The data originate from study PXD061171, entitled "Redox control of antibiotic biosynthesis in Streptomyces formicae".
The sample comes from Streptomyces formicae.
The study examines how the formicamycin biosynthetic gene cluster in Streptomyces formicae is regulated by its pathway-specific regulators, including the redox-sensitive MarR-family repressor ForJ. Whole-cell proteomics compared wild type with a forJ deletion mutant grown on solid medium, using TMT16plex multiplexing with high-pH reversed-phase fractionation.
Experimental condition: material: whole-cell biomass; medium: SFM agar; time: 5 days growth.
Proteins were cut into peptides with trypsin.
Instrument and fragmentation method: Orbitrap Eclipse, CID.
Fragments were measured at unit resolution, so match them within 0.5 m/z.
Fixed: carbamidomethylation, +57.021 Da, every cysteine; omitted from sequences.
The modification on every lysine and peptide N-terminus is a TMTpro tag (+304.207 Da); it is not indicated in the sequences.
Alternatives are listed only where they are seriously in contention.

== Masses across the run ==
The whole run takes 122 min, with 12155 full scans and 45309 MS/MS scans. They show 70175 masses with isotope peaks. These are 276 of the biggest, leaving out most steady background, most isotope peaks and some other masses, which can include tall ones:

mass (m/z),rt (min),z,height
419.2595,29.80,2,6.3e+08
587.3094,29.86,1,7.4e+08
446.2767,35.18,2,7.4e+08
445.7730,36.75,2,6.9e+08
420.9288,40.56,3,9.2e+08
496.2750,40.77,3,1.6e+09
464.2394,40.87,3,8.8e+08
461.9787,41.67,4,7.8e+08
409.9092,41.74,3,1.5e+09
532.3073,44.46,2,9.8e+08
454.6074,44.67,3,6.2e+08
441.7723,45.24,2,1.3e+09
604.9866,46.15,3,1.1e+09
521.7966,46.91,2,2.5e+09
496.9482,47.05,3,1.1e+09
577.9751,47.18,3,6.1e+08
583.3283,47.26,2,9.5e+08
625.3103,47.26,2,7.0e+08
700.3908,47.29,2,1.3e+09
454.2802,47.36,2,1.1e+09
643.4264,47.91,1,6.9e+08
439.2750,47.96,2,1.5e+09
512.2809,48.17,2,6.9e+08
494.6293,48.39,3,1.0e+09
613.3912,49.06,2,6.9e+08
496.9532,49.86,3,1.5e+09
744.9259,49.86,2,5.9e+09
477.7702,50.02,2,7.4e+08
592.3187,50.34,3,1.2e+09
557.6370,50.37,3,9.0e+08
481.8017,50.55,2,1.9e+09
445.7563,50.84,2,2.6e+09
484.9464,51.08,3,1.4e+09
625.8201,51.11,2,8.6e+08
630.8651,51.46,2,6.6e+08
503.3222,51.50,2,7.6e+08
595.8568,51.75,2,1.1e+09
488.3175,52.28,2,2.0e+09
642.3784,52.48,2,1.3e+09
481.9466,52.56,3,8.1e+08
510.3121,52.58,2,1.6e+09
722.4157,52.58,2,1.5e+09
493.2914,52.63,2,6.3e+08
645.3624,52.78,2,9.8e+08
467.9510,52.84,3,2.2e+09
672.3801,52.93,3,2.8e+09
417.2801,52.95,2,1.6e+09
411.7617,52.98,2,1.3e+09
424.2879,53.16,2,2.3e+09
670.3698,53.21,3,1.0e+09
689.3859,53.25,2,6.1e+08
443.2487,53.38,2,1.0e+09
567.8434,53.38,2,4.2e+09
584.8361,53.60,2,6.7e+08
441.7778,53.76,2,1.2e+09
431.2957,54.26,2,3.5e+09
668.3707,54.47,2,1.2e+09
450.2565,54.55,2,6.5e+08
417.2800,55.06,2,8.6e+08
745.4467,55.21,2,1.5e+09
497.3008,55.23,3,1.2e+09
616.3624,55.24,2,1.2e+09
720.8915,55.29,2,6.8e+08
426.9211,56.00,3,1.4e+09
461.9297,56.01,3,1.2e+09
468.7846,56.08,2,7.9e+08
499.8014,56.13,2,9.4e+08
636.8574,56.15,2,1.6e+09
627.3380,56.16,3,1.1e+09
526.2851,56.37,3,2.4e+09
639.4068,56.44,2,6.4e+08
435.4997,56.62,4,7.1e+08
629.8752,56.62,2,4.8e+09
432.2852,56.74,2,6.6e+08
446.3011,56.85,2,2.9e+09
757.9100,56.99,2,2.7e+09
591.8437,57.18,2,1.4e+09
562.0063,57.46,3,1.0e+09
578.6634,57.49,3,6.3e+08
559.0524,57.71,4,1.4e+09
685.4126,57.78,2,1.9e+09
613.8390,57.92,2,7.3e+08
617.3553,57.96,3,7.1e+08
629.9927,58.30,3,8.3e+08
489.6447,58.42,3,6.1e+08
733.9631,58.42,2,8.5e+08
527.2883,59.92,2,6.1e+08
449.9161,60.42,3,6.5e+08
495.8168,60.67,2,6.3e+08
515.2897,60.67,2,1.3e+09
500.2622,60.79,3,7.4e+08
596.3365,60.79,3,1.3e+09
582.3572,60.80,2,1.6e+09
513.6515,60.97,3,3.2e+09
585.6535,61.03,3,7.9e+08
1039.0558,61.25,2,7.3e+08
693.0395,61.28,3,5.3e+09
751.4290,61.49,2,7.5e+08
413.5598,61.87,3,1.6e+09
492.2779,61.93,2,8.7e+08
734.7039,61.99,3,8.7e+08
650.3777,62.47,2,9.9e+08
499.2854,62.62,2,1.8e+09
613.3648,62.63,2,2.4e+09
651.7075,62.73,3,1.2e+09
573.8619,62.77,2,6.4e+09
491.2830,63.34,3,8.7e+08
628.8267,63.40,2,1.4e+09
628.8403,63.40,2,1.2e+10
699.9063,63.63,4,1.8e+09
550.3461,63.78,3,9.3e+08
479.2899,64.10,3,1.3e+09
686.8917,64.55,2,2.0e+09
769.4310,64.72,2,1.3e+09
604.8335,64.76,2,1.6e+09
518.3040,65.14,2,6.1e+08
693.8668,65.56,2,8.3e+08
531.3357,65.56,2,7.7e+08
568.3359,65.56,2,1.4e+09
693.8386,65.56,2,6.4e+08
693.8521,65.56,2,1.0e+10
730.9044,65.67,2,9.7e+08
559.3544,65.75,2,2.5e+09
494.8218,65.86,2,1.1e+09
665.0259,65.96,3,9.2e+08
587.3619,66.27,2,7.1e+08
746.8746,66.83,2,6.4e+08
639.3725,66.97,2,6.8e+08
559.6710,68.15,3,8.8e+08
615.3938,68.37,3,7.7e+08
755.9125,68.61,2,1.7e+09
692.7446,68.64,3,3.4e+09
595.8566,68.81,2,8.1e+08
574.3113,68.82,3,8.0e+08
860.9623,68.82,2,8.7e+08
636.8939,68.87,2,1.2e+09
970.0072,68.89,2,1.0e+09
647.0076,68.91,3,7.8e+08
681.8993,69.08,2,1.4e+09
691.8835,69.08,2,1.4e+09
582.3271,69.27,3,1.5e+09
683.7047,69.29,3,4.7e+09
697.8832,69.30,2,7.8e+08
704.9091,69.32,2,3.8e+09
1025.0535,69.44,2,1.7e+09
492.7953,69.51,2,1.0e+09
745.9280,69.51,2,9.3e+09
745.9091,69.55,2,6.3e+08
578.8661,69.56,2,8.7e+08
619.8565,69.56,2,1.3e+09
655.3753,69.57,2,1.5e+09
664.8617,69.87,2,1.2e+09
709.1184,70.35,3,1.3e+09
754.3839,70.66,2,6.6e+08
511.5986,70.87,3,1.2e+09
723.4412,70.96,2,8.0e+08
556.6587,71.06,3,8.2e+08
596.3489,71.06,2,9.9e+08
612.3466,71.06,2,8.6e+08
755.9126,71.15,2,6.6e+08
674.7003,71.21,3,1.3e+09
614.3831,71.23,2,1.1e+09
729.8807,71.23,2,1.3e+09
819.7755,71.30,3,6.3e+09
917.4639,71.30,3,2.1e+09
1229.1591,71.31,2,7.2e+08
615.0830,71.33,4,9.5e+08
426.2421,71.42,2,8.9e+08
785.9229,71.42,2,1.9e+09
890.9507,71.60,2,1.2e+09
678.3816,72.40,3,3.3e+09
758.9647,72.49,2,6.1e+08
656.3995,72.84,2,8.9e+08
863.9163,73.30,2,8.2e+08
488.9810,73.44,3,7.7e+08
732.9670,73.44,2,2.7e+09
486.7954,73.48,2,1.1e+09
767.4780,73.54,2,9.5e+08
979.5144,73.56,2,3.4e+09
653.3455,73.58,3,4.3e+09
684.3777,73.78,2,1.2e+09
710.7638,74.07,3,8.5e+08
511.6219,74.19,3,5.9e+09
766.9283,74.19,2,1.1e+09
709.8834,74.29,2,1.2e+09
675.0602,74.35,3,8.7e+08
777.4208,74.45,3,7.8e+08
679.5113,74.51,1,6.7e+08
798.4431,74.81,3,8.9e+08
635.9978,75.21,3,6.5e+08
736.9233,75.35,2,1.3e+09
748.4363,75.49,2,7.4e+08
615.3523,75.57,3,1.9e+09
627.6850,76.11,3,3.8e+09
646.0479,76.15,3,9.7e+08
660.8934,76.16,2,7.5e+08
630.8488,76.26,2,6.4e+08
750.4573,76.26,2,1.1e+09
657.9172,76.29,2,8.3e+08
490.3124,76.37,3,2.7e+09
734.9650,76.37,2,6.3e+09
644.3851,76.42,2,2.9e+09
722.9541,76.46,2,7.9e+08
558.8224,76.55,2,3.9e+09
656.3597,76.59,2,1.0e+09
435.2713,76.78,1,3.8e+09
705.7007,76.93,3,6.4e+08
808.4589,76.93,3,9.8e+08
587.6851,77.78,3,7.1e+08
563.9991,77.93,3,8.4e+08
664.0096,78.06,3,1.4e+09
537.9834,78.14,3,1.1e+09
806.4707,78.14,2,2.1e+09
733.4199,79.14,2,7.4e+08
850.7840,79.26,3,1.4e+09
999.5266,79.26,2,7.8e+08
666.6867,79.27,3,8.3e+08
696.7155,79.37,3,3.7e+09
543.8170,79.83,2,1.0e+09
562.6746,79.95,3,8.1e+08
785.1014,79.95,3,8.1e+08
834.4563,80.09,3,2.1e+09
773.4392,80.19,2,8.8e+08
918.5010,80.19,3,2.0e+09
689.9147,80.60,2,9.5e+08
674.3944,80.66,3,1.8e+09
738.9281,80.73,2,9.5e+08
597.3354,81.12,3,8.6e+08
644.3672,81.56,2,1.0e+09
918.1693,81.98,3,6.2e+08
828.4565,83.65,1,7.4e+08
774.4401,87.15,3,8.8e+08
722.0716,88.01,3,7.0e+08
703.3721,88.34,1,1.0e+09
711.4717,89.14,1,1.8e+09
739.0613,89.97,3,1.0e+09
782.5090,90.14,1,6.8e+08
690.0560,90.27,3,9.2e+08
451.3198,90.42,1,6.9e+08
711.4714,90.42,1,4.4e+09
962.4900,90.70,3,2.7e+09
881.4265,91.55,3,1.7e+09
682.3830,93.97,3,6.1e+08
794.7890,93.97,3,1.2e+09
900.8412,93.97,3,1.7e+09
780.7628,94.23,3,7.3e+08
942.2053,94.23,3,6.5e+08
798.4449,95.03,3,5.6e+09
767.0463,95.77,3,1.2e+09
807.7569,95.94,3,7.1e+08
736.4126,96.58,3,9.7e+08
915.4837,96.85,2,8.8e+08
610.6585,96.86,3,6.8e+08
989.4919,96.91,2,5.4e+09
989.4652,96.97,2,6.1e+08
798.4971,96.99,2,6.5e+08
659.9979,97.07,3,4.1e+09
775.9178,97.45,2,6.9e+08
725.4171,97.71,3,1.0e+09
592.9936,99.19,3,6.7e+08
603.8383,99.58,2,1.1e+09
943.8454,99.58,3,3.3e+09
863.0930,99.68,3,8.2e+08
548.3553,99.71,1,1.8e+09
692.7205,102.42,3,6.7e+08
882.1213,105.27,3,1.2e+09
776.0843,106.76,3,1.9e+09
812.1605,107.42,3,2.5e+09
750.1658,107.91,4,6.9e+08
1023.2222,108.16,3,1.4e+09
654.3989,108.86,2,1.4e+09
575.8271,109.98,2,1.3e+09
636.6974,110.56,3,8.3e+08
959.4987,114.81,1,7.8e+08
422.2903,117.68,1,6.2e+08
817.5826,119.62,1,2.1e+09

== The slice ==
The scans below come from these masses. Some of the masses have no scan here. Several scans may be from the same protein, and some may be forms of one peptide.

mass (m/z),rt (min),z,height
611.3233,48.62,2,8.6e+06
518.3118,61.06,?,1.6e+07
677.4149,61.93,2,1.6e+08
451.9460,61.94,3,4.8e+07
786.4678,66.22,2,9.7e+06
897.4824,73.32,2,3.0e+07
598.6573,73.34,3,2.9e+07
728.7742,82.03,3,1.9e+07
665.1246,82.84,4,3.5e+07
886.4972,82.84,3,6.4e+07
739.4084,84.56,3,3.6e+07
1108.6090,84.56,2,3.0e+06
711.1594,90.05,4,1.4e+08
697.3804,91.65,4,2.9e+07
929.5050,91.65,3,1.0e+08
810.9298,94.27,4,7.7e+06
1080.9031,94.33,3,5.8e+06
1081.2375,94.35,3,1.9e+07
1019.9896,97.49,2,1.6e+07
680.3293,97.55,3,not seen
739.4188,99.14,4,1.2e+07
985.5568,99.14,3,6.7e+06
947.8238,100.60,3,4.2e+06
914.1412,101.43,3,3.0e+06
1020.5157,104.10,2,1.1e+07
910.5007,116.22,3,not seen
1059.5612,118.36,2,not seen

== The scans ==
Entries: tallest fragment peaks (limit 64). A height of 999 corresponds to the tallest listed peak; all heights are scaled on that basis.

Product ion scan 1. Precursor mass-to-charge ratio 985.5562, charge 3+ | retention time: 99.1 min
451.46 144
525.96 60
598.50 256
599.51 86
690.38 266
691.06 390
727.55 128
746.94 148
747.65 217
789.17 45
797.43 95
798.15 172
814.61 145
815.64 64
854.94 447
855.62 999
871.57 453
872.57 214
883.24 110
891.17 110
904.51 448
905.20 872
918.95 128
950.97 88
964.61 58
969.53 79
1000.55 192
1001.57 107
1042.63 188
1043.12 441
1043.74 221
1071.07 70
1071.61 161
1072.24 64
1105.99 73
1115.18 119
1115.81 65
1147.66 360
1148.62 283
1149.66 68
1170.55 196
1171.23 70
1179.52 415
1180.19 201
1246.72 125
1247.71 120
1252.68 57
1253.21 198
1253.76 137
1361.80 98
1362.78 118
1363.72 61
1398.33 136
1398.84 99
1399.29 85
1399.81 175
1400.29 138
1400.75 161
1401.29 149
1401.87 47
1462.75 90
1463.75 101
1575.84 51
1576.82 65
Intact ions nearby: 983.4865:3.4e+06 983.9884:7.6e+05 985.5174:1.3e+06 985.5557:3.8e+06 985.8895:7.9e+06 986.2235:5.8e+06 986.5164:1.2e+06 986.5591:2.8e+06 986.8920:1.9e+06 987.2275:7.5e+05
Matched peaks: 451.46 = y1, 598.50 = y2, 727.55 = y3, 814.61 = y4, 871.57 = y5, 1000.55 = y6, 1147.66 = y7, 1246.72 = y8, 1361.80 = y9, 1462.75 = y10, 1575.84 = y11, 525.96 = b4^2, 690.38 = b7^2, 746.94 = b8^2, 854.94 = b10^2, 904.51 = b11^2, 1042.63 = b13^2, 1071.07 = b14^2, 1179.52 = b16^2, 1252.68 = b17^2, 1362.78 = b7-NH3, 797.43 = b9^2 or y4-NH3, 599.51 = y2 13C, 815.64 = y4 13C, 872.57 = y5 13C, 1001.57 = y6 13C, 1148.62 = y7 13C, 1247.71 = y8 13C, 1363.72 = b7-NH3 13C, 1463.75 = y10 13C
Ranking:
#1 AKLELTDITDVFEGSEFK [99%]
From: Aspartate--tRNA ligase (aspS, A0A291QBJ1)

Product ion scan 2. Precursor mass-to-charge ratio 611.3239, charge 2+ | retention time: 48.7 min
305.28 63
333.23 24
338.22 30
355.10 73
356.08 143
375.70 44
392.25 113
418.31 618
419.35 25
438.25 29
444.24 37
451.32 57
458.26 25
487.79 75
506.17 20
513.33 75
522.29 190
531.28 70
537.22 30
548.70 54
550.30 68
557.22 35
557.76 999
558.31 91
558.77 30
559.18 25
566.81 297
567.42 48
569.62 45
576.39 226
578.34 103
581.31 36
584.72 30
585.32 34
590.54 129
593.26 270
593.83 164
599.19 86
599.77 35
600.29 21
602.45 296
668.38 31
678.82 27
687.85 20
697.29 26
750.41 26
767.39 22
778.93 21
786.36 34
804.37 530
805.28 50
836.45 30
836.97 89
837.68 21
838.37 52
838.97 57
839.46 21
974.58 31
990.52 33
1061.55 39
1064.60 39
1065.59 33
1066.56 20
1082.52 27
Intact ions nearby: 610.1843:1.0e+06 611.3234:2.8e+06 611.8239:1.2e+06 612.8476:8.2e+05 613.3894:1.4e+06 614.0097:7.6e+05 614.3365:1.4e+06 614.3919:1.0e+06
Matched peaks: nothing assigned
Ranking: not identified

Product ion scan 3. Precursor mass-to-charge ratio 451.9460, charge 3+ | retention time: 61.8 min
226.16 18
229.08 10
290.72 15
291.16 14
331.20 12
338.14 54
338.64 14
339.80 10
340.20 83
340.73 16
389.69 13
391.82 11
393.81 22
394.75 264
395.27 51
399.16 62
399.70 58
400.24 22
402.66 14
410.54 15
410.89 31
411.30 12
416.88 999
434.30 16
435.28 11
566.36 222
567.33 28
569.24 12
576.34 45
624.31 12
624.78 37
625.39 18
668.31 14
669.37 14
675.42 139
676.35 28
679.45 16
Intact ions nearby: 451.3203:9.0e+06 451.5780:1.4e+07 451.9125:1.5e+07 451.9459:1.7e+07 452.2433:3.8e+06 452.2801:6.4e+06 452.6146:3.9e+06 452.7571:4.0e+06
Matched peaks: 566.36 = y2, 340.20 = y3^2, 576.34 = b3, 675.42 = b4, 338.14 = b4^2, 394.75 = b5^2, 567.33 = y2 13C, 676.35 = b4 13C
Ranking:
#1 AAEVLDK [95%]
From: Aspartate--tRNA ligase (aspS, A0A291QBJ1)

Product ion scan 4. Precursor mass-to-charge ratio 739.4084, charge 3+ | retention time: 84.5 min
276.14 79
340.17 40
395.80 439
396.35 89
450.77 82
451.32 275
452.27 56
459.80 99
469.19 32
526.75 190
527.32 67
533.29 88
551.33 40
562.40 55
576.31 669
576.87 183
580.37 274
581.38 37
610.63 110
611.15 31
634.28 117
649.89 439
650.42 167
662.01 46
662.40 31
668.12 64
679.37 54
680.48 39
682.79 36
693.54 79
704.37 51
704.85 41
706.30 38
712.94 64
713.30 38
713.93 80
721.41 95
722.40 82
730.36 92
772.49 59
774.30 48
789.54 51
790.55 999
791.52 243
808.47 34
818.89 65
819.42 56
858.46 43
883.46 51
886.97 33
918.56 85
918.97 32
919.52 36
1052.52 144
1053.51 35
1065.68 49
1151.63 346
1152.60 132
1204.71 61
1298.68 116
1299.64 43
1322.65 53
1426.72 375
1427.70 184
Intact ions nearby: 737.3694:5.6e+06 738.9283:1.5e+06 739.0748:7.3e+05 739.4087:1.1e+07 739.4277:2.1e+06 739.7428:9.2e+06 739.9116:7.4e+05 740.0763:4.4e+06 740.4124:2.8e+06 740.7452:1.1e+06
Matched peaks: 451.32 = y1, 580.37 = y2, 693.54 = y3, 790.55 = y4, 395.80 = y4^2, 918.56 = y5, 459.80 = y5^2, 1065.68 = y6, 551.33 = b2, 808.47 = b4, 1052.52 = b6, 526.75 = b6^2, 1151.63 = b7, 576.31 = b7^2, 1298.68 = b8, 649.89 = b8^2, 1426.72 = b9, 713.93 = b9^2, 818.89 = b11^2, 562.40 = y2-H2O, 772.49 = y4-H2O, 662.40 = b3-H2O, 533.29 = y6^2 or b2-H2O, 581.38 = y2 13C, 791.52 = y4 13C, 1053.51 = b6 13C, 1152.60 = b7 13C, 1299.64 = b8 13C, 1427.70 = b9 13C
Ranking:
#1 FVEQEDVFQPIEK [99%]
From: Aspartate--tRNA ligase (aspS, A0A291QBJ1)

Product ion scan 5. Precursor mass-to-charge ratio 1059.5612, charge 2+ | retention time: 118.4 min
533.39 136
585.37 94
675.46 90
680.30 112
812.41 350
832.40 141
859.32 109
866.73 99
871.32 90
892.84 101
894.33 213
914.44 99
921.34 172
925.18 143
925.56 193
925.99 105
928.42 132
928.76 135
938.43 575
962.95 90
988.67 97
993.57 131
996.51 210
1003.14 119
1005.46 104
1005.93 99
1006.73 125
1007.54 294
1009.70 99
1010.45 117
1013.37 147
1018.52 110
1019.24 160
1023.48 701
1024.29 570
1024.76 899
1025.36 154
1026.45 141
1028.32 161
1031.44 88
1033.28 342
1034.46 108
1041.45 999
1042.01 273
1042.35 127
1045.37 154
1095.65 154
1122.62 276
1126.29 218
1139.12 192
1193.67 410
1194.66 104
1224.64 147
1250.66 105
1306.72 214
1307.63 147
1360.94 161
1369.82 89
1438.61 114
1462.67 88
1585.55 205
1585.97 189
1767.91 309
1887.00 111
Matched peaks: nothing assigned
Ranking: none found

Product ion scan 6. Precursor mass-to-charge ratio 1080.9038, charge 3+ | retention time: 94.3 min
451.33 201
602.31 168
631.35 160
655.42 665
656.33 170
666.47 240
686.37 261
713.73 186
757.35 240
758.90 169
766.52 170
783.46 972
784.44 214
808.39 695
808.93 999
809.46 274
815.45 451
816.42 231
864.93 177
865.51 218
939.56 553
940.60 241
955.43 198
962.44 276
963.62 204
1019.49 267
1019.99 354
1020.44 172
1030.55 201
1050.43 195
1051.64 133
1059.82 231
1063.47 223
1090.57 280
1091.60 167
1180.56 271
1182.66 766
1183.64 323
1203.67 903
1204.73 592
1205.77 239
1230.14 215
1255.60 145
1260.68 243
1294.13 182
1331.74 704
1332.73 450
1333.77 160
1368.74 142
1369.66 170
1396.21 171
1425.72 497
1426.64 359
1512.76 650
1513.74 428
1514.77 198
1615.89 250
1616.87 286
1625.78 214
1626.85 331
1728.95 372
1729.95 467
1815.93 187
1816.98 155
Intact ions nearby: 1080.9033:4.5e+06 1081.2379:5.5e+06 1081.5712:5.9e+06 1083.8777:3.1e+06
Matched peaks: 451.33 = y1, 655.42 = y3, 783.46 = y4, 939.56 = y6, 1182.66 = y8, 1368.74 = y9, 1425.72 = y10, 1512.76 = y11, 1625.78 = y12, 955.43 = y15^2, 1019.99 = y17^2, 686.37 = b4, 815.45 = b5, 962.44 = b6, 1090.57 = b7, 1203.67 = b8, 602.31 = b8^2, 1260.68 = b9, 1331.74 = b10, 666.47 = b10^2, 758.90 = b12^2, 1615.89 = b13, 808.93 = b13^2, 1728.95 = b14, 864.93 = b14^2, 1815.93 = b15, 1180.56 = b20^2, 1230.14 = b21^2, 1294.13 = b22^2, 656.33 = y3 13C, 784.44 = y4 13C, 816.42 = b5 13C, 940.60 = y6 13C, 963.62 = b6 13C, 1091.60 = b7 13C, 1183.64 = y8 13C, 1204.73 = b8 13C, 1332.73 = b10 13C, 1426.64 = y10 13C, 1513.74 = y11 13C, 1616.87 = b13 13C, 1729.95 = b14 13C, 1816.98 = b15 13C
Ranking:
#1 GNPLEFQLGAGQVISGWDQGVQGM[Oxidation]K [99%]
From: Peptidyl-prolyl cis-trans isomerase (KY5_1440c, A0A291Q4K1)

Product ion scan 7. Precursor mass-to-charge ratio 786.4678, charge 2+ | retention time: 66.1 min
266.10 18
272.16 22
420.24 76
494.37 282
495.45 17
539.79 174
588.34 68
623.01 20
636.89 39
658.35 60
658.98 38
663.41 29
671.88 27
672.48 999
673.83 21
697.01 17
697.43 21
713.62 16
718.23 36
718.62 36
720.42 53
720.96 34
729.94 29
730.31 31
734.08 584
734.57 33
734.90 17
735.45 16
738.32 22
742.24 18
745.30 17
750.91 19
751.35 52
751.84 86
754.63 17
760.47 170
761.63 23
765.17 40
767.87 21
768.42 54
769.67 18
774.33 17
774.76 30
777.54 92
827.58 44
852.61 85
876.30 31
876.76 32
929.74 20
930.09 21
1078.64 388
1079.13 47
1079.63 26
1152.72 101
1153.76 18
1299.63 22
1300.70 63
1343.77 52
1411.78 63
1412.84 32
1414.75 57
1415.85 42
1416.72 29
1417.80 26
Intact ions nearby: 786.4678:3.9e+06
Matched peaks: 494.37 = y5, 720.42 = y7, 1152.72 = y8, 420.24 = b1, 852.61 = b2, 1078.64 = b4, 539.79 = b4^2, 1343.77 = b7, 672.48 = b7^2, 777.54 = p-H2O^2, 495.45 = y5 13C, 1153.76 = y8 13C
Ranking:
#1 DKPEPPAPL [99%]
From: Glutamine synthetase family protein (KY5_2596, A0A291Q867)

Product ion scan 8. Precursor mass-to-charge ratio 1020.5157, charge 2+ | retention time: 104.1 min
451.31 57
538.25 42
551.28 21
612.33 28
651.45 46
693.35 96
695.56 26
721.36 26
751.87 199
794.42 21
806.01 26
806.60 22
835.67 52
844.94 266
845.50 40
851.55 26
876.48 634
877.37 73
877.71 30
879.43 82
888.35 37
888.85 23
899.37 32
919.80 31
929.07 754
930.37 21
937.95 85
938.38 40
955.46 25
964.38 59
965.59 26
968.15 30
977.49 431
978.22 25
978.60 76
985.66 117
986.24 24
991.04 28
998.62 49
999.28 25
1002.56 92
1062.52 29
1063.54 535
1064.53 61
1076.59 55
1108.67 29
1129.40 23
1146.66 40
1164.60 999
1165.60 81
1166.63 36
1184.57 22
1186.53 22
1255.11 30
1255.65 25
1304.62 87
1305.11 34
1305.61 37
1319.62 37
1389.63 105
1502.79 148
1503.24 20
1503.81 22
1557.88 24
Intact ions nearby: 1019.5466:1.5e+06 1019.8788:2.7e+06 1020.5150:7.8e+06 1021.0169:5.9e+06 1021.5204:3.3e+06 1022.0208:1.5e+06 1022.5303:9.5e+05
Matched peaks: nothing assigned
Ranking: not identified

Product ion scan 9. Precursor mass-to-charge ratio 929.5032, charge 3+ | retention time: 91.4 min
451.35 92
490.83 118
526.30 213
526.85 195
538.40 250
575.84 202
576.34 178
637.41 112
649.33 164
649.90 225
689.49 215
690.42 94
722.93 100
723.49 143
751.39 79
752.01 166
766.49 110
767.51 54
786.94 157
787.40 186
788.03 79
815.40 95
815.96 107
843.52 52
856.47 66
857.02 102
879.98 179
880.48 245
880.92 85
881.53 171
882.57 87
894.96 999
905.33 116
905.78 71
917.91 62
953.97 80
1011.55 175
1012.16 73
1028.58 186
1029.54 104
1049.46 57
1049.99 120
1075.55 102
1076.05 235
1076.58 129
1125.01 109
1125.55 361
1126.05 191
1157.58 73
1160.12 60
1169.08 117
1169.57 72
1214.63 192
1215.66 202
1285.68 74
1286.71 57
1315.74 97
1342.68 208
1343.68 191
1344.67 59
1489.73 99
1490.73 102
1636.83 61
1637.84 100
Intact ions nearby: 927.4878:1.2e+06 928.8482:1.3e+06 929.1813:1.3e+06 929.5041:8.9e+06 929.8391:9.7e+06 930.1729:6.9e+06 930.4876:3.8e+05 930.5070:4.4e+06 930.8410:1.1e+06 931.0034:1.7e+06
Matched peaks: 451.35 = y1, 538.40 = y2, 637.41 = y3, 766.49 = y4, 881.53 = y5, 1028.58 = y6, 1157.58 = y7, 1214.63 = y8, 1285.68 = y9, 1342.68 = y10, 1489.73 = y11, 1636.83 = y12, 1049.99 = y17^2, 689.49 = b4, 843.52 = b6, 490.83 = b7^2, 526.30 = b8^2, 575.84 = b9^2, 649.33 = b10^2, 722.93 = b11^2, 751.39 = b12^2, 787.40 = b13^2, 815.96 = b14^2, 879.98 = b15^2, 953.97 = b16^2, 1075.55 = b18^2, 1125.55 = b19^2, 1169.08 = b20^2, 894.96 = y14-H2O^2, 690.42 = b4 13C, 767.51 = y4 13C, 882.57 = y5 13C, 1029.54 = y6 13C, 1286.71 = y9 13C, 1343.68 = y10 13C, 1490.73 = y11 13C
Ranking:
#1 LSLAPGHAVFFGAGEFDEVSK [99%]
From: Aspartate--tRNA ligase (aspS, A0A291QBJ1)

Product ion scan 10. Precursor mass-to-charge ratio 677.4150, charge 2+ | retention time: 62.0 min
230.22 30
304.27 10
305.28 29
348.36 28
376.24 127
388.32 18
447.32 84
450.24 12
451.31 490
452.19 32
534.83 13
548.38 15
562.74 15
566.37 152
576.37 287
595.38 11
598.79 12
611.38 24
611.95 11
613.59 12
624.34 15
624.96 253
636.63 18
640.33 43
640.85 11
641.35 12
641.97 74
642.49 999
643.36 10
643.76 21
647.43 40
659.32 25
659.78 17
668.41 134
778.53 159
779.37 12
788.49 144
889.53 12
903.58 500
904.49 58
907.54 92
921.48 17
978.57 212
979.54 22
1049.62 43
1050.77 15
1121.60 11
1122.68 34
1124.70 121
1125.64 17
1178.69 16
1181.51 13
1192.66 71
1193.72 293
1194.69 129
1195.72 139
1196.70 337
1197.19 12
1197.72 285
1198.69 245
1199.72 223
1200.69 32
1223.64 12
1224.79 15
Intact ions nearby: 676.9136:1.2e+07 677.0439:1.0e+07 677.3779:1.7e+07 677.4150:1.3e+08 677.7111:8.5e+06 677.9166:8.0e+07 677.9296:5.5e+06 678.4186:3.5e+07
Matched peaks: 451.31 = y1, 566.37 = y2, 778.53 = y4, 907.54 = y5, 978.57 = y6, 376.24 = b1, 447.32 = b2, 576.37 = b3, 788.49 = b5, 903.58 = b6, 348.36 = a1, 647.43 = a4, 668.41 = p-H2O^2, 452.19 = y1 13C, 779.37 = y4 13C, 904.49 = b6 13C, 979.54 = y6 13C
Ranking:
#1 AAEVLDK [98%]
From: Aspartate--tRNA ligase (aspS, A0A291QBJ1)

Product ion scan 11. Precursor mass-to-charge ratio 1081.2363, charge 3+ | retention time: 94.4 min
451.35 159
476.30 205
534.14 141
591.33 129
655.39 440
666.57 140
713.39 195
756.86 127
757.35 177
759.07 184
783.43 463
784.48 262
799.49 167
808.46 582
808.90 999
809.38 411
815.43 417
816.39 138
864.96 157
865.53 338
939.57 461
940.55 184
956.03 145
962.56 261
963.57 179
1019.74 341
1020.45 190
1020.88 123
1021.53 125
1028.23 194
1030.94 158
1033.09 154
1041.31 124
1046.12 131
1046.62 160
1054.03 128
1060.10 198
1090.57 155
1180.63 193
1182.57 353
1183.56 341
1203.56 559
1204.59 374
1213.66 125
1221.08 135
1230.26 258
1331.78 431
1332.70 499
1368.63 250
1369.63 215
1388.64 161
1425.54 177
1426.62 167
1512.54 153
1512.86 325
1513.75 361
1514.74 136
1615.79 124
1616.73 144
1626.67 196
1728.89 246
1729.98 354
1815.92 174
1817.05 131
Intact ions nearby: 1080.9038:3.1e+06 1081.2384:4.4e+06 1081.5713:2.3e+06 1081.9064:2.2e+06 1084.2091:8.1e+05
Matched peaks: 451.35 = y1, 655.39 = y3, 783.43 = y4, 939.57 = y6, 1182.57 = y8, 1368.63 = y9, 713.39 = y10^2, 1512.86 = y11, 756.86 = y11^2, 1019.74 = y17^2, 1213.66 = y20^2, 476.30 = b2, 815.43 = b5, 962.56 = b6, 1090.57 = b7, 1203.56 = b8, 1331.78 = b10, 666.57 = b10^2, 1388.64 = b11, 759.07 = b12^2, 1615.79 = b13, 808.90 = b13^2, 1728.89 = b14, 864.96 = b14^2, 1815.92 = b15, 799.49 = b13-H2O^2, 784.48 = y4 13C, 816.39 = b5 13C, 940.55 = y6 13C, 963.57 = b6 13C, 1204.59 = b8 13C, 1369.63 = y9 13C, 1513.75 = y11 13C, 1616.73 = b13 13C, 1817.05 = b15 13C
Ranking:
#1 GNPLEFQLGAGQVISGWDQGVQGM[Oxidation]K as its M+1 isotope [60%]
#2 GNPLEFQLGAGQVISGWDQ[Deamidated]GVQGM[Oxidation]K [20%]
#3 another sequence or form [20%]
From: Peptidyl-prolyl cis-trans isomerase (KY5_1440c, A0A291Q4K1), if the peptide is right

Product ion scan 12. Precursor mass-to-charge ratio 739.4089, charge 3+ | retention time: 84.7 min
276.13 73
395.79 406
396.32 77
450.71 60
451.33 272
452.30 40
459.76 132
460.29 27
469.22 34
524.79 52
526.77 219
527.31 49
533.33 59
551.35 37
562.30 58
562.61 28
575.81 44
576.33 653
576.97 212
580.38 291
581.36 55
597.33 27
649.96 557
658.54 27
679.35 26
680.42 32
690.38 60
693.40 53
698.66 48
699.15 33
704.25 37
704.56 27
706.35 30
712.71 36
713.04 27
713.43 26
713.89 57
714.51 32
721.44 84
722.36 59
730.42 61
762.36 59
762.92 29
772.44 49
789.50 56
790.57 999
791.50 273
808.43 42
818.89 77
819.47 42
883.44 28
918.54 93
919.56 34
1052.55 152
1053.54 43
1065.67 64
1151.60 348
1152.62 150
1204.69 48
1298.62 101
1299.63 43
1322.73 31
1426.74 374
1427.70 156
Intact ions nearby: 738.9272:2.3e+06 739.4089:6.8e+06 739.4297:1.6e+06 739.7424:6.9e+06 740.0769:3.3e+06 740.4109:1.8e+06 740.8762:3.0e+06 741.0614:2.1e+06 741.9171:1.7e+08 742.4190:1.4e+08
The same precursor as scan 4 and at about the same time. The peaks in common include that scan's y1, y2, y3, y4, y4^2, y5, y5^2 and y6.
Matched peaks: 451.33 = y1, 580.38 = y2, 693.40 = y3, 790.57 = y4, 395.79 = y4^2, 918.54 = y5, 459.76 = y5^2, 1065.67 = y6, 551.35 = b2, 680.42 = b3, 808.43 = b4, 1052.55 = b6, 526.77 = b6^2, 1151.60 = b7, 576.33 = b7^2, 1298.62 = b8, 649.96 = b8^2, 1426.74 = b9, 713.89 = b9^2, 762.36 = b10^2, 562.30 = y2-H2O, 772.44 = y4-H2O, 581.36 = y2 13C, 791.50 = y4 13C, 1053.54 = b6 13C, 1152.62 = b7 13C, 1299.63 = b8 13C, 1427.70 = b9 13C
Ranking:
#1 FVEQEDVFQPIEK [99%]
From: Aspartate--tRNA ligase (aspS, A0A291QBJ1)

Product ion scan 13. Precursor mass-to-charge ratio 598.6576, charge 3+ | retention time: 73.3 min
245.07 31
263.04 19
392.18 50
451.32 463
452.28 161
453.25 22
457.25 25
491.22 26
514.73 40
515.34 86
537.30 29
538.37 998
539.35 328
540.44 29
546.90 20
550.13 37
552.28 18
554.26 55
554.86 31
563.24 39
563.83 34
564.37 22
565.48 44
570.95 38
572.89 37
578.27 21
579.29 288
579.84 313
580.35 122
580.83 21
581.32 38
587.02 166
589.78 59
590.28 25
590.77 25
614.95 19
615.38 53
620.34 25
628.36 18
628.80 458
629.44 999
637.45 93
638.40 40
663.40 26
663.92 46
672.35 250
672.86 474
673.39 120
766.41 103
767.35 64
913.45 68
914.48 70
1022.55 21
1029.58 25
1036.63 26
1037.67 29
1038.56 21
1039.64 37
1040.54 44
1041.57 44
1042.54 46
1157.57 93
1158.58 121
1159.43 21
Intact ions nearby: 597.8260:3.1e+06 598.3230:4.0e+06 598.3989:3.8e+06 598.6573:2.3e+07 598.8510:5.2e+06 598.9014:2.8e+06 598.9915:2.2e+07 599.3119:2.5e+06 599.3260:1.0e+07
Relative to scan 9, this peptide measures about 992.54 Da lighter. Shared peaks include that scan's y1, y2 and y3. Moved by the same mass, divided by the ion's charge: scan 9's b16^2 to 457.25 (b6^2 here), b19^2 to 628.80 (b9^2 here).
Matched peaks: 451.32 = y1, 538.37 = y2, 637.45 = y3, 913.45 = b6, 457.25 = b6^2, 628.80 = b9^2, 552.28 = a3, 579.29 = y7^2 or b8^2, 766.41 = b5 or y4, 1157.57 = y7 or b8, 539.35 = y2 13C, 638.40 = y3 13C
Ranking:
#1 FGAGEFDEVSK [99%]
From: Aspartate--tRNA ligase (aspS, A0A291QBJ1)

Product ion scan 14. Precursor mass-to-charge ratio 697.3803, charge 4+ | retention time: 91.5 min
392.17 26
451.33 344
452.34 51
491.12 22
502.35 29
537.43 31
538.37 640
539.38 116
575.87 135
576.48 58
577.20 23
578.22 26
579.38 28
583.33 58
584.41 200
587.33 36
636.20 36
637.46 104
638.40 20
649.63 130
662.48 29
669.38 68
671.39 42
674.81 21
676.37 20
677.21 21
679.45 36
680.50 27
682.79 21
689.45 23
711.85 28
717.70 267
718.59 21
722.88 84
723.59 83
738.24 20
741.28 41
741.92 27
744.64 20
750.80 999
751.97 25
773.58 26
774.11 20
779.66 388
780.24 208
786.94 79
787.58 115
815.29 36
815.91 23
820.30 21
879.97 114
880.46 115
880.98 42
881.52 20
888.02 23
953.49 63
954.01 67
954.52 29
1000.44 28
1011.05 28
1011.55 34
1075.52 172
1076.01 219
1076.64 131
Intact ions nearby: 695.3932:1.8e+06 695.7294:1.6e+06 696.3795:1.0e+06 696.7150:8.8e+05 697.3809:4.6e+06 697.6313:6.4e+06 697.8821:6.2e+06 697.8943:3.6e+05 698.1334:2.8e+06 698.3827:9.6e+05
The same neutral mass as scan 9, in a different charge state and at about the same time. Shared peaks include scan 9's b11^2, b13^2, b15^2, b16^2, b18^2, y1, y2 and y3.
Matched peaks: 451.33 = y1, 538.37 = y2, 637.46 = y3, 689.45 = b4, 575.87 = b9^2, 649.63 = b10^2, 722.88 = b11^2, 786.94 = b13^2, 880.46 = b15^2, 953.49 = b16^2, 1011.05 = b17^2, 1075.52 = b18^2, 452.34 = y1 13C, 539.38 = y2 13C, 638.40 = y3 13C
Ranking:
#1 LSLAPGHAVFFGAGEFDEVSK [98%]
From: Aspartate--tRNA ligase (aspS, A0A291QBJ1)

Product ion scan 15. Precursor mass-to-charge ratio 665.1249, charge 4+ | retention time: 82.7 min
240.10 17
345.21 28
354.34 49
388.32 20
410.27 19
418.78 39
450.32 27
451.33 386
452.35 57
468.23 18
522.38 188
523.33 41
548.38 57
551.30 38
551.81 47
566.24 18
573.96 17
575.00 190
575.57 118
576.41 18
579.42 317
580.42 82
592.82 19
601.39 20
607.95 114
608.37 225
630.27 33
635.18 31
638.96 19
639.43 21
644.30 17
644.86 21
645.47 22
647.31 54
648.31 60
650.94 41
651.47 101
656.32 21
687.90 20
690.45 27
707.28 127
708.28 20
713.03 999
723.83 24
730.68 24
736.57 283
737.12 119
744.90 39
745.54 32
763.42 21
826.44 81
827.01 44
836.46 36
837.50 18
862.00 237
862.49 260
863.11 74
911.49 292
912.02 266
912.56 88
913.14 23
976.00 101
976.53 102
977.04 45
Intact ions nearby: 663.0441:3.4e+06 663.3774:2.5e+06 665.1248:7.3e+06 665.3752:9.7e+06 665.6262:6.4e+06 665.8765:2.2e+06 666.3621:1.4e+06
Matched peaks: 451.33 = y1, 522.38 = y2, 579.42 = y3, 354.34 = y4^2, 836.46 = y5, 418.78 = y5^2, 744.90 = b8^2, 826.44 = b9^2, 862.00 = b10^2, 911.49 = b11^2, 976.00 = b12^2, 690.45 = y4-NH3, 452.35 = y1 13C, 523.33 = y2 13C, 580.42 = y3 13C, 837.50 = y5 13C
Ranking:
#1 KFFDGLGDYAVEQGAK [99%]
From: Aspartate--tRNA ligase (aspS, A0A291QBJ1)

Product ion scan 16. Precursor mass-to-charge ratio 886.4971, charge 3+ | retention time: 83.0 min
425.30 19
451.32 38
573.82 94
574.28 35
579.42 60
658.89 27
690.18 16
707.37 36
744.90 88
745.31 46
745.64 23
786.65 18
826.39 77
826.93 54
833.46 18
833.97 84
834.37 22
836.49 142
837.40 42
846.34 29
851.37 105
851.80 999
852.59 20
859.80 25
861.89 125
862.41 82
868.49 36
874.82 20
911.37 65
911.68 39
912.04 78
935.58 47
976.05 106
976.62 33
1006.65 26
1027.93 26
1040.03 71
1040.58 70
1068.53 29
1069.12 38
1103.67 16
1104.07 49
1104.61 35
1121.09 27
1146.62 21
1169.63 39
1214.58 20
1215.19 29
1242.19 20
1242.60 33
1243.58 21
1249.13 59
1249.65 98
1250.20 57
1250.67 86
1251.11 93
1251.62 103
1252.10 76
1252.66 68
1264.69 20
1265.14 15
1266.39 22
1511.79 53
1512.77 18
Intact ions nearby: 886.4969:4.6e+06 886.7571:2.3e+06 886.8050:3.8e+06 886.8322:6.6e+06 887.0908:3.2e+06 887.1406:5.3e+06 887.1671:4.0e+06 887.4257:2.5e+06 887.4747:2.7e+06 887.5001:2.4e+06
The same neutral mass as scan 15, in a different charge state and at about the same time. Shared peaks include scan 15's b8^2, b9^2, b10^2, b11^2, b12^2, y1, y3 and y5.
Matched peaks: 451.32 = y1, 579.42 = y3, 707.37 = y4, 836.49 = y5, 935.58 = y6, 1006.65 = y7, 1169.63 = y8, 1511.79 = y12, 1146.62 = b4, 573.82 = b4^2, 658.89 = b6^2, 744.90 = b8^2, 826.39 = b9^2, 861.89 = b10^2, 911.68 = b11^2, 976.05 = b12^2, 1040.03 = b13^2, 1068.53 = b14^2, 1104.07 = b15^2, 837.40 = y5 13C, 1512.77 = y12 13C
Ranking:
#1 KFFDGLGDYAVEQGAK [99%]
From: Aspartate--tRNA ligase (aspS, A0A291QBJ1)

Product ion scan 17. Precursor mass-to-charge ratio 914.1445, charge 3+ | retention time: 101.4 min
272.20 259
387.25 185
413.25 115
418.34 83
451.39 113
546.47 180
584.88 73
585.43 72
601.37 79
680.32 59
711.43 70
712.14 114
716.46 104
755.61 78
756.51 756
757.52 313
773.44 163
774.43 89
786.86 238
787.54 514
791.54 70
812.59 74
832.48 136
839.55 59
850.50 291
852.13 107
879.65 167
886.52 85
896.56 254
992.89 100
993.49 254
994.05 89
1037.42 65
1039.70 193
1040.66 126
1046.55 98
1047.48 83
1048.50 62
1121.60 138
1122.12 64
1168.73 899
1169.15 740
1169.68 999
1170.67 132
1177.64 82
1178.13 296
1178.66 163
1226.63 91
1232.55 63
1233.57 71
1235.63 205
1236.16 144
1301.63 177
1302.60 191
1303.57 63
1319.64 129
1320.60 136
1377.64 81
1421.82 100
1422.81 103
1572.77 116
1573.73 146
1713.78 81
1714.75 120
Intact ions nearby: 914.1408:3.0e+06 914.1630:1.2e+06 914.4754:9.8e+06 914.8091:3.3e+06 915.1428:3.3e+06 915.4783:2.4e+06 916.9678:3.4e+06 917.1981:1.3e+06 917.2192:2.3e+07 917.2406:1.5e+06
Matched peaks: 272.20 = y2, 387.25 = y3, 601.37 = y5, 716.46 = y6, 773.44 = y7, 886.52 = y8, 1046.55 = y9, 1232.55 = y10, 1319.64 = y11, 1572.77 = y14, 786.86 = y14^2, 992.89 = y17^2, 418.34 = b1, 546.47 = b2, 756.51 = b4, 1039.70 = b6, 1168.73 = b7, 584.88 = b7^2, 1421.82 = b10, 711.43 = b10^2, 1177.64 = b18^2, 1301.63 = y11-H2O, 1302.60 = y11-NH3, 757.52 = b4 13C, 774.43 = y7 13C, 1040.66 = b6 13C, 1047.48 = y9 13C, 1303.57 = y11-NH3 13C, 1422.81 = b10 13C
Ranking:
#1 LQPLPWEPGVSWCLGDTIDPR [99%]
From: Glutamine synthetase family protein (KY5_2596, A0A291Q867)

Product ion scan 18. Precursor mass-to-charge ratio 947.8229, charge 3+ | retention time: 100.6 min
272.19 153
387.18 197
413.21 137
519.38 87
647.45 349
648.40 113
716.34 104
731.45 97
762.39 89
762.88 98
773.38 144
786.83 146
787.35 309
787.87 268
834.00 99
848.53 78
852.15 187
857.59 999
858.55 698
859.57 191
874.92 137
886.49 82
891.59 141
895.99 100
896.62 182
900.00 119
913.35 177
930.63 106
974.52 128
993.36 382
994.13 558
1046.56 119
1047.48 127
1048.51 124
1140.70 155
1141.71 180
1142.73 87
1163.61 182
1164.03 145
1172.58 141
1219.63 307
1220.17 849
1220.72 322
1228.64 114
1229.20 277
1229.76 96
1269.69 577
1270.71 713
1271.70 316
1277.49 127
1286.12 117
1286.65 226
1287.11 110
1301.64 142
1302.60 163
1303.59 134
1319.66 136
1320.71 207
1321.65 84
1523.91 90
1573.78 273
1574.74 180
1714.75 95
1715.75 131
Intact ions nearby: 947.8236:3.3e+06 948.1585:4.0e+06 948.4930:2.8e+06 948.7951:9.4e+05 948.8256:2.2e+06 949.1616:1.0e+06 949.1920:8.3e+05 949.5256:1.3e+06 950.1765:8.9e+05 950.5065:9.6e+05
Relative to scan 17, this peptide measures about 101.04 Da heavier. Recurring here: that scan's y3, y6, y7, y8, y9, y11, y14^2 and y17^2. Moved by the same mass: that scan's b1 to 519.38 (b2 here), b2 to 647.45 (b3 here), b4 to 857.59 (b5 here), b6 to 1140.70 (b7 here), b7 to 1269.69 (b8 here).
Matched peaks: 272.19 = y2, 387.18 = y3, 716.34 = y6, 773.38 = y7, 886.49 = y8, 1046.56 = y9, 1319.66 = y11, 787.35 = y14^2, 993.36 = y17^2, 519.38 = b2, 647.45 = b3, 857.59 = b5, 1140.70 = b7, 1269.69 = b8, 762.39 = b11^2, 1286.12 = b20^2, 1302.60 = y11-NH3, 648.40 = b3 13C, 858.55 = b5 13C, 1303.59 = y11-NH3 13C
Ranking:
#1 TLQPLPWEPGVSWCLGDTIDPR [99%]
From: Glutamine synthetase family protein (KY5_2596, A0A291Q867)

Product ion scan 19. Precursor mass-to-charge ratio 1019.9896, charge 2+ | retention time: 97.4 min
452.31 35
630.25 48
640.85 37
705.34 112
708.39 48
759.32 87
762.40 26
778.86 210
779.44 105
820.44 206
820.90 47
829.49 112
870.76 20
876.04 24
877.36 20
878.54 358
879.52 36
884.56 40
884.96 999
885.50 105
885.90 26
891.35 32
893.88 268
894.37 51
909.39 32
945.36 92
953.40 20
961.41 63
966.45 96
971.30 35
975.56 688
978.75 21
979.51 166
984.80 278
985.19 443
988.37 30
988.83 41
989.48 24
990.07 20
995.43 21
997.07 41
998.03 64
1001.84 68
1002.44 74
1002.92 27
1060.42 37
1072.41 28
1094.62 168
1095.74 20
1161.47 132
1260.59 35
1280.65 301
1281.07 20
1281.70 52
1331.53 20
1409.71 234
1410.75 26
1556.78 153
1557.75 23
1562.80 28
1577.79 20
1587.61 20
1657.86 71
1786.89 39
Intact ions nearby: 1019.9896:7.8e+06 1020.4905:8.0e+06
Matched peaks: 630.25 = y5, 759.32 = y6, 945.36 = y7, 1060.42 = y8, 1161.47 = y9, 1260.59 = y10, 1331.53 = y11, 1587.61 = y13, 452.31 = b1, 708.39 = b3, 779.44 = b4, 878.54 = b5, 979.51 = b6, 1094.62 = b7, 1280.65 = b8, 1409.71 = b9, 1556.78 = b10, 1657.86 = b11, 1786.89 = b12, 762.40 = b4-NH3, 961.41 = b6-H2O, 879.52 = b5 13C, 1095.74 = b7 13C, 1410.75 = b9 13C, 1557.75 = b10 13C
Ranking:
#1 FQQAVTDWEFTEYA [99%]
From: Glutamine synthetase family protein (KY5_2596, A0A291Q867)

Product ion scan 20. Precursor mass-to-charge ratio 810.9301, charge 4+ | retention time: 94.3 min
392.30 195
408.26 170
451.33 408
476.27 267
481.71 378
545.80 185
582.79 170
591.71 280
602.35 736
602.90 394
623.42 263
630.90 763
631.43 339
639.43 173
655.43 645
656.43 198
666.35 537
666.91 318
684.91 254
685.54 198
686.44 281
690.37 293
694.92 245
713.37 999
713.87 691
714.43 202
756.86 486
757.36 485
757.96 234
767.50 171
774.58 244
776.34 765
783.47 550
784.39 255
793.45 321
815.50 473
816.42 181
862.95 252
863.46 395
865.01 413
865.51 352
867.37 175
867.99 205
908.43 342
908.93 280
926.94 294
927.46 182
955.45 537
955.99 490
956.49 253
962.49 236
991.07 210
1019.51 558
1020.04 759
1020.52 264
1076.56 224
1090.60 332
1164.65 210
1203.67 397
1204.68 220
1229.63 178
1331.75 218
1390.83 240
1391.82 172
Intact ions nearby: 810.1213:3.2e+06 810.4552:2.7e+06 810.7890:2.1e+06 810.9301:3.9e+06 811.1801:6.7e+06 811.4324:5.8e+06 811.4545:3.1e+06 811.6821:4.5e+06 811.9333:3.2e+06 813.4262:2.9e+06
The same neutral mass as scan 6, at another charge and at about the same time. The peaks in common include scan 6's b8, b10, b14^2, y1, y3, y4, y15^2 and y17^2.
Matched peaks: 451.33 = y1, 655.43 = y3, 783.47 = y4, 392.30 = y4^2, 684.91 = y9^2, 713.37 = y10^2, 756.86 = y11^2, 862.95 = y13^2, 926.94 = y14^2, 955.45 = y15^2, 991.07 = y16^2, 1019.51 = y17^2, 1076.56 = y18^2, 476.27 = b2, 686.44 = b4, 815.50 = b5, 408.26 = b5^2, 962.49 = b6, 1090.60 = b7, 1203.67 = b8, 1331.75 = b10, 694.92 = b11^2, 865.01 = b14^2, 908.43 = b15^2, 1229.63 = b21^2, 1164.65 = y8-H2O, 656.43 = y3 13C, 784.39 = y4 13C, 816.42 = b5 13C, 1204.68 = b8 13C
Ranking:
#1 GNPLEFQLGAGQVISGWDQGVQGM[Oxidation]K [99%]
From: Peptidyl-prolyl cis-trans isomerase (KY5_1440c, A0A291Q4K1)

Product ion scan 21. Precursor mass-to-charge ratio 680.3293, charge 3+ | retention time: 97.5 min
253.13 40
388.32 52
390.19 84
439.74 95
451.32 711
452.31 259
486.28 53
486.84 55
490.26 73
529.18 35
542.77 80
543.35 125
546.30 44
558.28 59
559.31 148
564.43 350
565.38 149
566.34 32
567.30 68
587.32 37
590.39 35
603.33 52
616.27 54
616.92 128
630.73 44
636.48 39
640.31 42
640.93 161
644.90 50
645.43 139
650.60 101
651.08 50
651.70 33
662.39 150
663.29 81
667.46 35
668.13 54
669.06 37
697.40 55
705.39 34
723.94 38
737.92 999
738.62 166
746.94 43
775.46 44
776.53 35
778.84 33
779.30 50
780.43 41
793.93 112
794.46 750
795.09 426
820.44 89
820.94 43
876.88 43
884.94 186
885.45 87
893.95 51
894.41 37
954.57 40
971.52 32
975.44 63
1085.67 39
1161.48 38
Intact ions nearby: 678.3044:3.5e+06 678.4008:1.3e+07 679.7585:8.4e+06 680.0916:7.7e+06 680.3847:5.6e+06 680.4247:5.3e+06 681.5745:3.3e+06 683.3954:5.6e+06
Matched peaks: 253.13 = y2, 1161.48 = y9, 390.19 = b4^2, 439.74 = b5^2, 640.93 = b8^2, 705.39 = b9^2, 778.84 = b10^2, 893.95 = b12^2, 975.44 = b13^2, 820.44 = b11-H2O^2, 884.94 = b12-H2O^2
Ranking:
#1 FQQAVTDWEFTEYA [90%]
From: Glutamine synthetase family protein (KY5_2596, A0A291Q867)

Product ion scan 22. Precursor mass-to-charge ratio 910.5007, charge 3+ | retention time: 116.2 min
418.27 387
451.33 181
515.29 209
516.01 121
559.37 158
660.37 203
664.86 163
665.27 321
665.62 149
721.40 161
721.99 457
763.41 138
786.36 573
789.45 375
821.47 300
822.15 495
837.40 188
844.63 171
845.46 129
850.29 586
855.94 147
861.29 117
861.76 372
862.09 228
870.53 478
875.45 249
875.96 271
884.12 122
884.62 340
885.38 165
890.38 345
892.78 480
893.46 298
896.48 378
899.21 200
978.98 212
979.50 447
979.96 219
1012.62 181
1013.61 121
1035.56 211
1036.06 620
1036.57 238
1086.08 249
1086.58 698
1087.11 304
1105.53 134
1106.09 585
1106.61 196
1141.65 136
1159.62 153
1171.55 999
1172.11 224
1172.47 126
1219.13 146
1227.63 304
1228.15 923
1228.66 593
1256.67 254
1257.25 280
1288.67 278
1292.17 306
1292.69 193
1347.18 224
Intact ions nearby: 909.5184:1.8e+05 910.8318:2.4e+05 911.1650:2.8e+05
Matched peaks: 559.37 = y6, 660.37 = y7, 844.63 = y9, 1159.62 = y12, 1288.67 = y13, 418.27 = b1, 515.29 = b2, 721.40 = b12^2, 821.47 = b14^2, 979.50 = b17^2, 1036.06 = b18^2, 1086.58 = b19^2, 1171.55 = b21^2, 1228.15 = b22^2, 1256.67 = b23^2, 1292.17 = b24^2, 786.36 = b5 or b13^2
Ranking:
#1 LPGTLTAALDALEADEALTGLLGAE [90%]
From: Glutamine synthetase family protein (KY5_2596, A0A291Q867)

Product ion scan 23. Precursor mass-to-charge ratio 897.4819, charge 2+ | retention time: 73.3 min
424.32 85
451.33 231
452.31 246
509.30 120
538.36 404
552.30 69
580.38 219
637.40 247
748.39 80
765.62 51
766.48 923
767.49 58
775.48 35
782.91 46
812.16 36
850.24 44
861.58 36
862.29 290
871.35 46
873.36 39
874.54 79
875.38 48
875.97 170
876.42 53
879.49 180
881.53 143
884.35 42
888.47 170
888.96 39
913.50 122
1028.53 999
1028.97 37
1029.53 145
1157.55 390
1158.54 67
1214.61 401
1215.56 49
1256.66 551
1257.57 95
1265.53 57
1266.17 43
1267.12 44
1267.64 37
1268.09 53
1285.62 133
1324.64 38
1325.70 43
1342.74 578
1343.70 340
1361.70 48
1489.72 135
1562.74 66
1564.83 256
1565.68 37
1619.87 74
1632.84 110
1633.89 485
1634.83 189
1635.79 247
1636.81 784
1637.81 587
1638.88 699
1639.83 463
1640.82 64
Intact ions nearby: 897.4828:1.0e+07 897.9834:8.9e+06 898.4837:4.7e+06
Same neutral mass as scan 13, in a different charge state and at about the same time. Shared peaks include scan 13's b6, y1 and y2.
Matched peaks: 451.33 = y1, 538.36 = y2, 766.48 = y4, 881.53 = y5, 1028.53 = y6, 1214.61 = y8, 1285.62 = y9, 1342.74 = y10, 452.31 = b1, 509.30 = b2, 580.38 = b3, 913.50 = b6, 1256.66 = b9, 1267.64 = y9-H2O, 1324.64 = y10-H2O, 748.39 = b5-H2O, 424.32 = a1, 552.30 = a3, 637.40 = b4 or y3, 1157.55 = y7 or b8, 888.47 = p-H2O^2, 767.49 = y4 13C, 1215.56 = y8 13C, 1257.57 = b9 13C
Ranking:
#1 FGAGEFDEVSK [99%]
From: Aspartate--tRNA ligase (aspS, A0A291QBJ1)

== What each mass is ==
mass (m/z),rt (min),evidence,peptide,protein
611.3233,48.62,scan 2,not assigned,-
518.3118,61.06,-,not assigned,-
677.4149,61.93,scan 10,AAEVLDK,aspS
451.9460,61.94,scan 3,AAEVLDK,aspS
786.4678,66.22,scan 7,DKPEPPAPL,Glutamine synthetase family protein (A0A291Q867)
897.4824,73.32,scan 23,FGAGEFDEVSK,aspS
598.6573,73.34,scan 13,FGAGEFDEVSK,aspS
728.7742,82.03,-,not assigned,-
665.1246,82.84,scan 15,KFFDGLGDYAVEQGAK,aspS
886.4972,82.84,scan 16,KFFDGLGDYAVEQGAK,aspS
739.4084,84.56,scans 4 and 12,FVEQEDVFQPIEK,aspS
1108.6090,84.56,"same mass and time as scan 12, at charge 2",FVEQEDVFQPIEK,aspS
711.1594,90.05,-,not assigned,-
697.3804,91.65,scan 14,LSLAPGHAVFFGAGEFDEVSK,aspS
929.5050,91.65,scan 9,LSLAPGHAVFFGAGEFDEVSK,aspS
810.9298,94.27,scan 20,GNPLEFQLGAGQVISGWDQGVQGM[Oxidation]K,Peptidyl-prolyl cis-trans isomerase (A0A291Q4K1)
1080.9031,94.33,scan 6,GNPLEFQLGAGQVISGWDQGVQGM[Oxidation]K,Peptidyl-prolyl cis-trans isomerase (A0A291Q4K1)
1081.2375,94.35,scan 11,GNPLEFQLGAGQVISGWDQGVQGM[Oxidation]K as its M+1 isotope (uncertain),"Peptidyl-prolyl cis-trans isomerase (A0A291Q4K1), if the peptide is right"
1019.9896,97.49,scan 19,FQQAVTDWEFTEYA,Glutamine synthetase family protein (A0A291Q867)
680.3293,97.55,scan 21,FQQAVTDWEFTEYA,Glutamine synthetase family protein (A0A291Q867)
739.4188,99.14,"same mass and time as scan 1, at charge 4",AKLELTDITDVFEGSEFK,aspS
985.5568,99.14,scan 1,AKLELTDITDVFEGSEFK,aspS
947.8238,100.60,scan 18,TLQPLPWEPGVSWCLGDTIDPR,Glutamine synthetase family protein (A0A291Q867)
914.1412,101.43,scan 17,LQPLPWEPGVSWCLGDTIDPR,Glutamine synthetase family protein (A0A291Q867)
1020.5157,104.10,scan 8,not assigned,-
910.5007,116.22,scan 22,LPGTLTAALDALEADEALTGLLGAE,Glutamine synthetase family protein (A0A291Q867)
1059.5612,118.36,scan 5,not assigned,-

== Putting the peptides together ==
- Scans 1, 3, 4, 9, 10, 12, 13, 14, 15, 16 and 23: 6 peptides of Aspartate--tRNA ligase (aspS, A0A291QBJ1). These scans cover residues 58-64, 243-255, 295-312, 333-348 and 381-401 of its 592 residues.
- Scans 7, 17, 18, 19, 21 and 22: 5 peptides of Glutamine synthetase family protein (KY5_2596, A0A291Q867). These scans cover residues 97-118, 385-393, 406-430 and 446-459 of its 462 residues.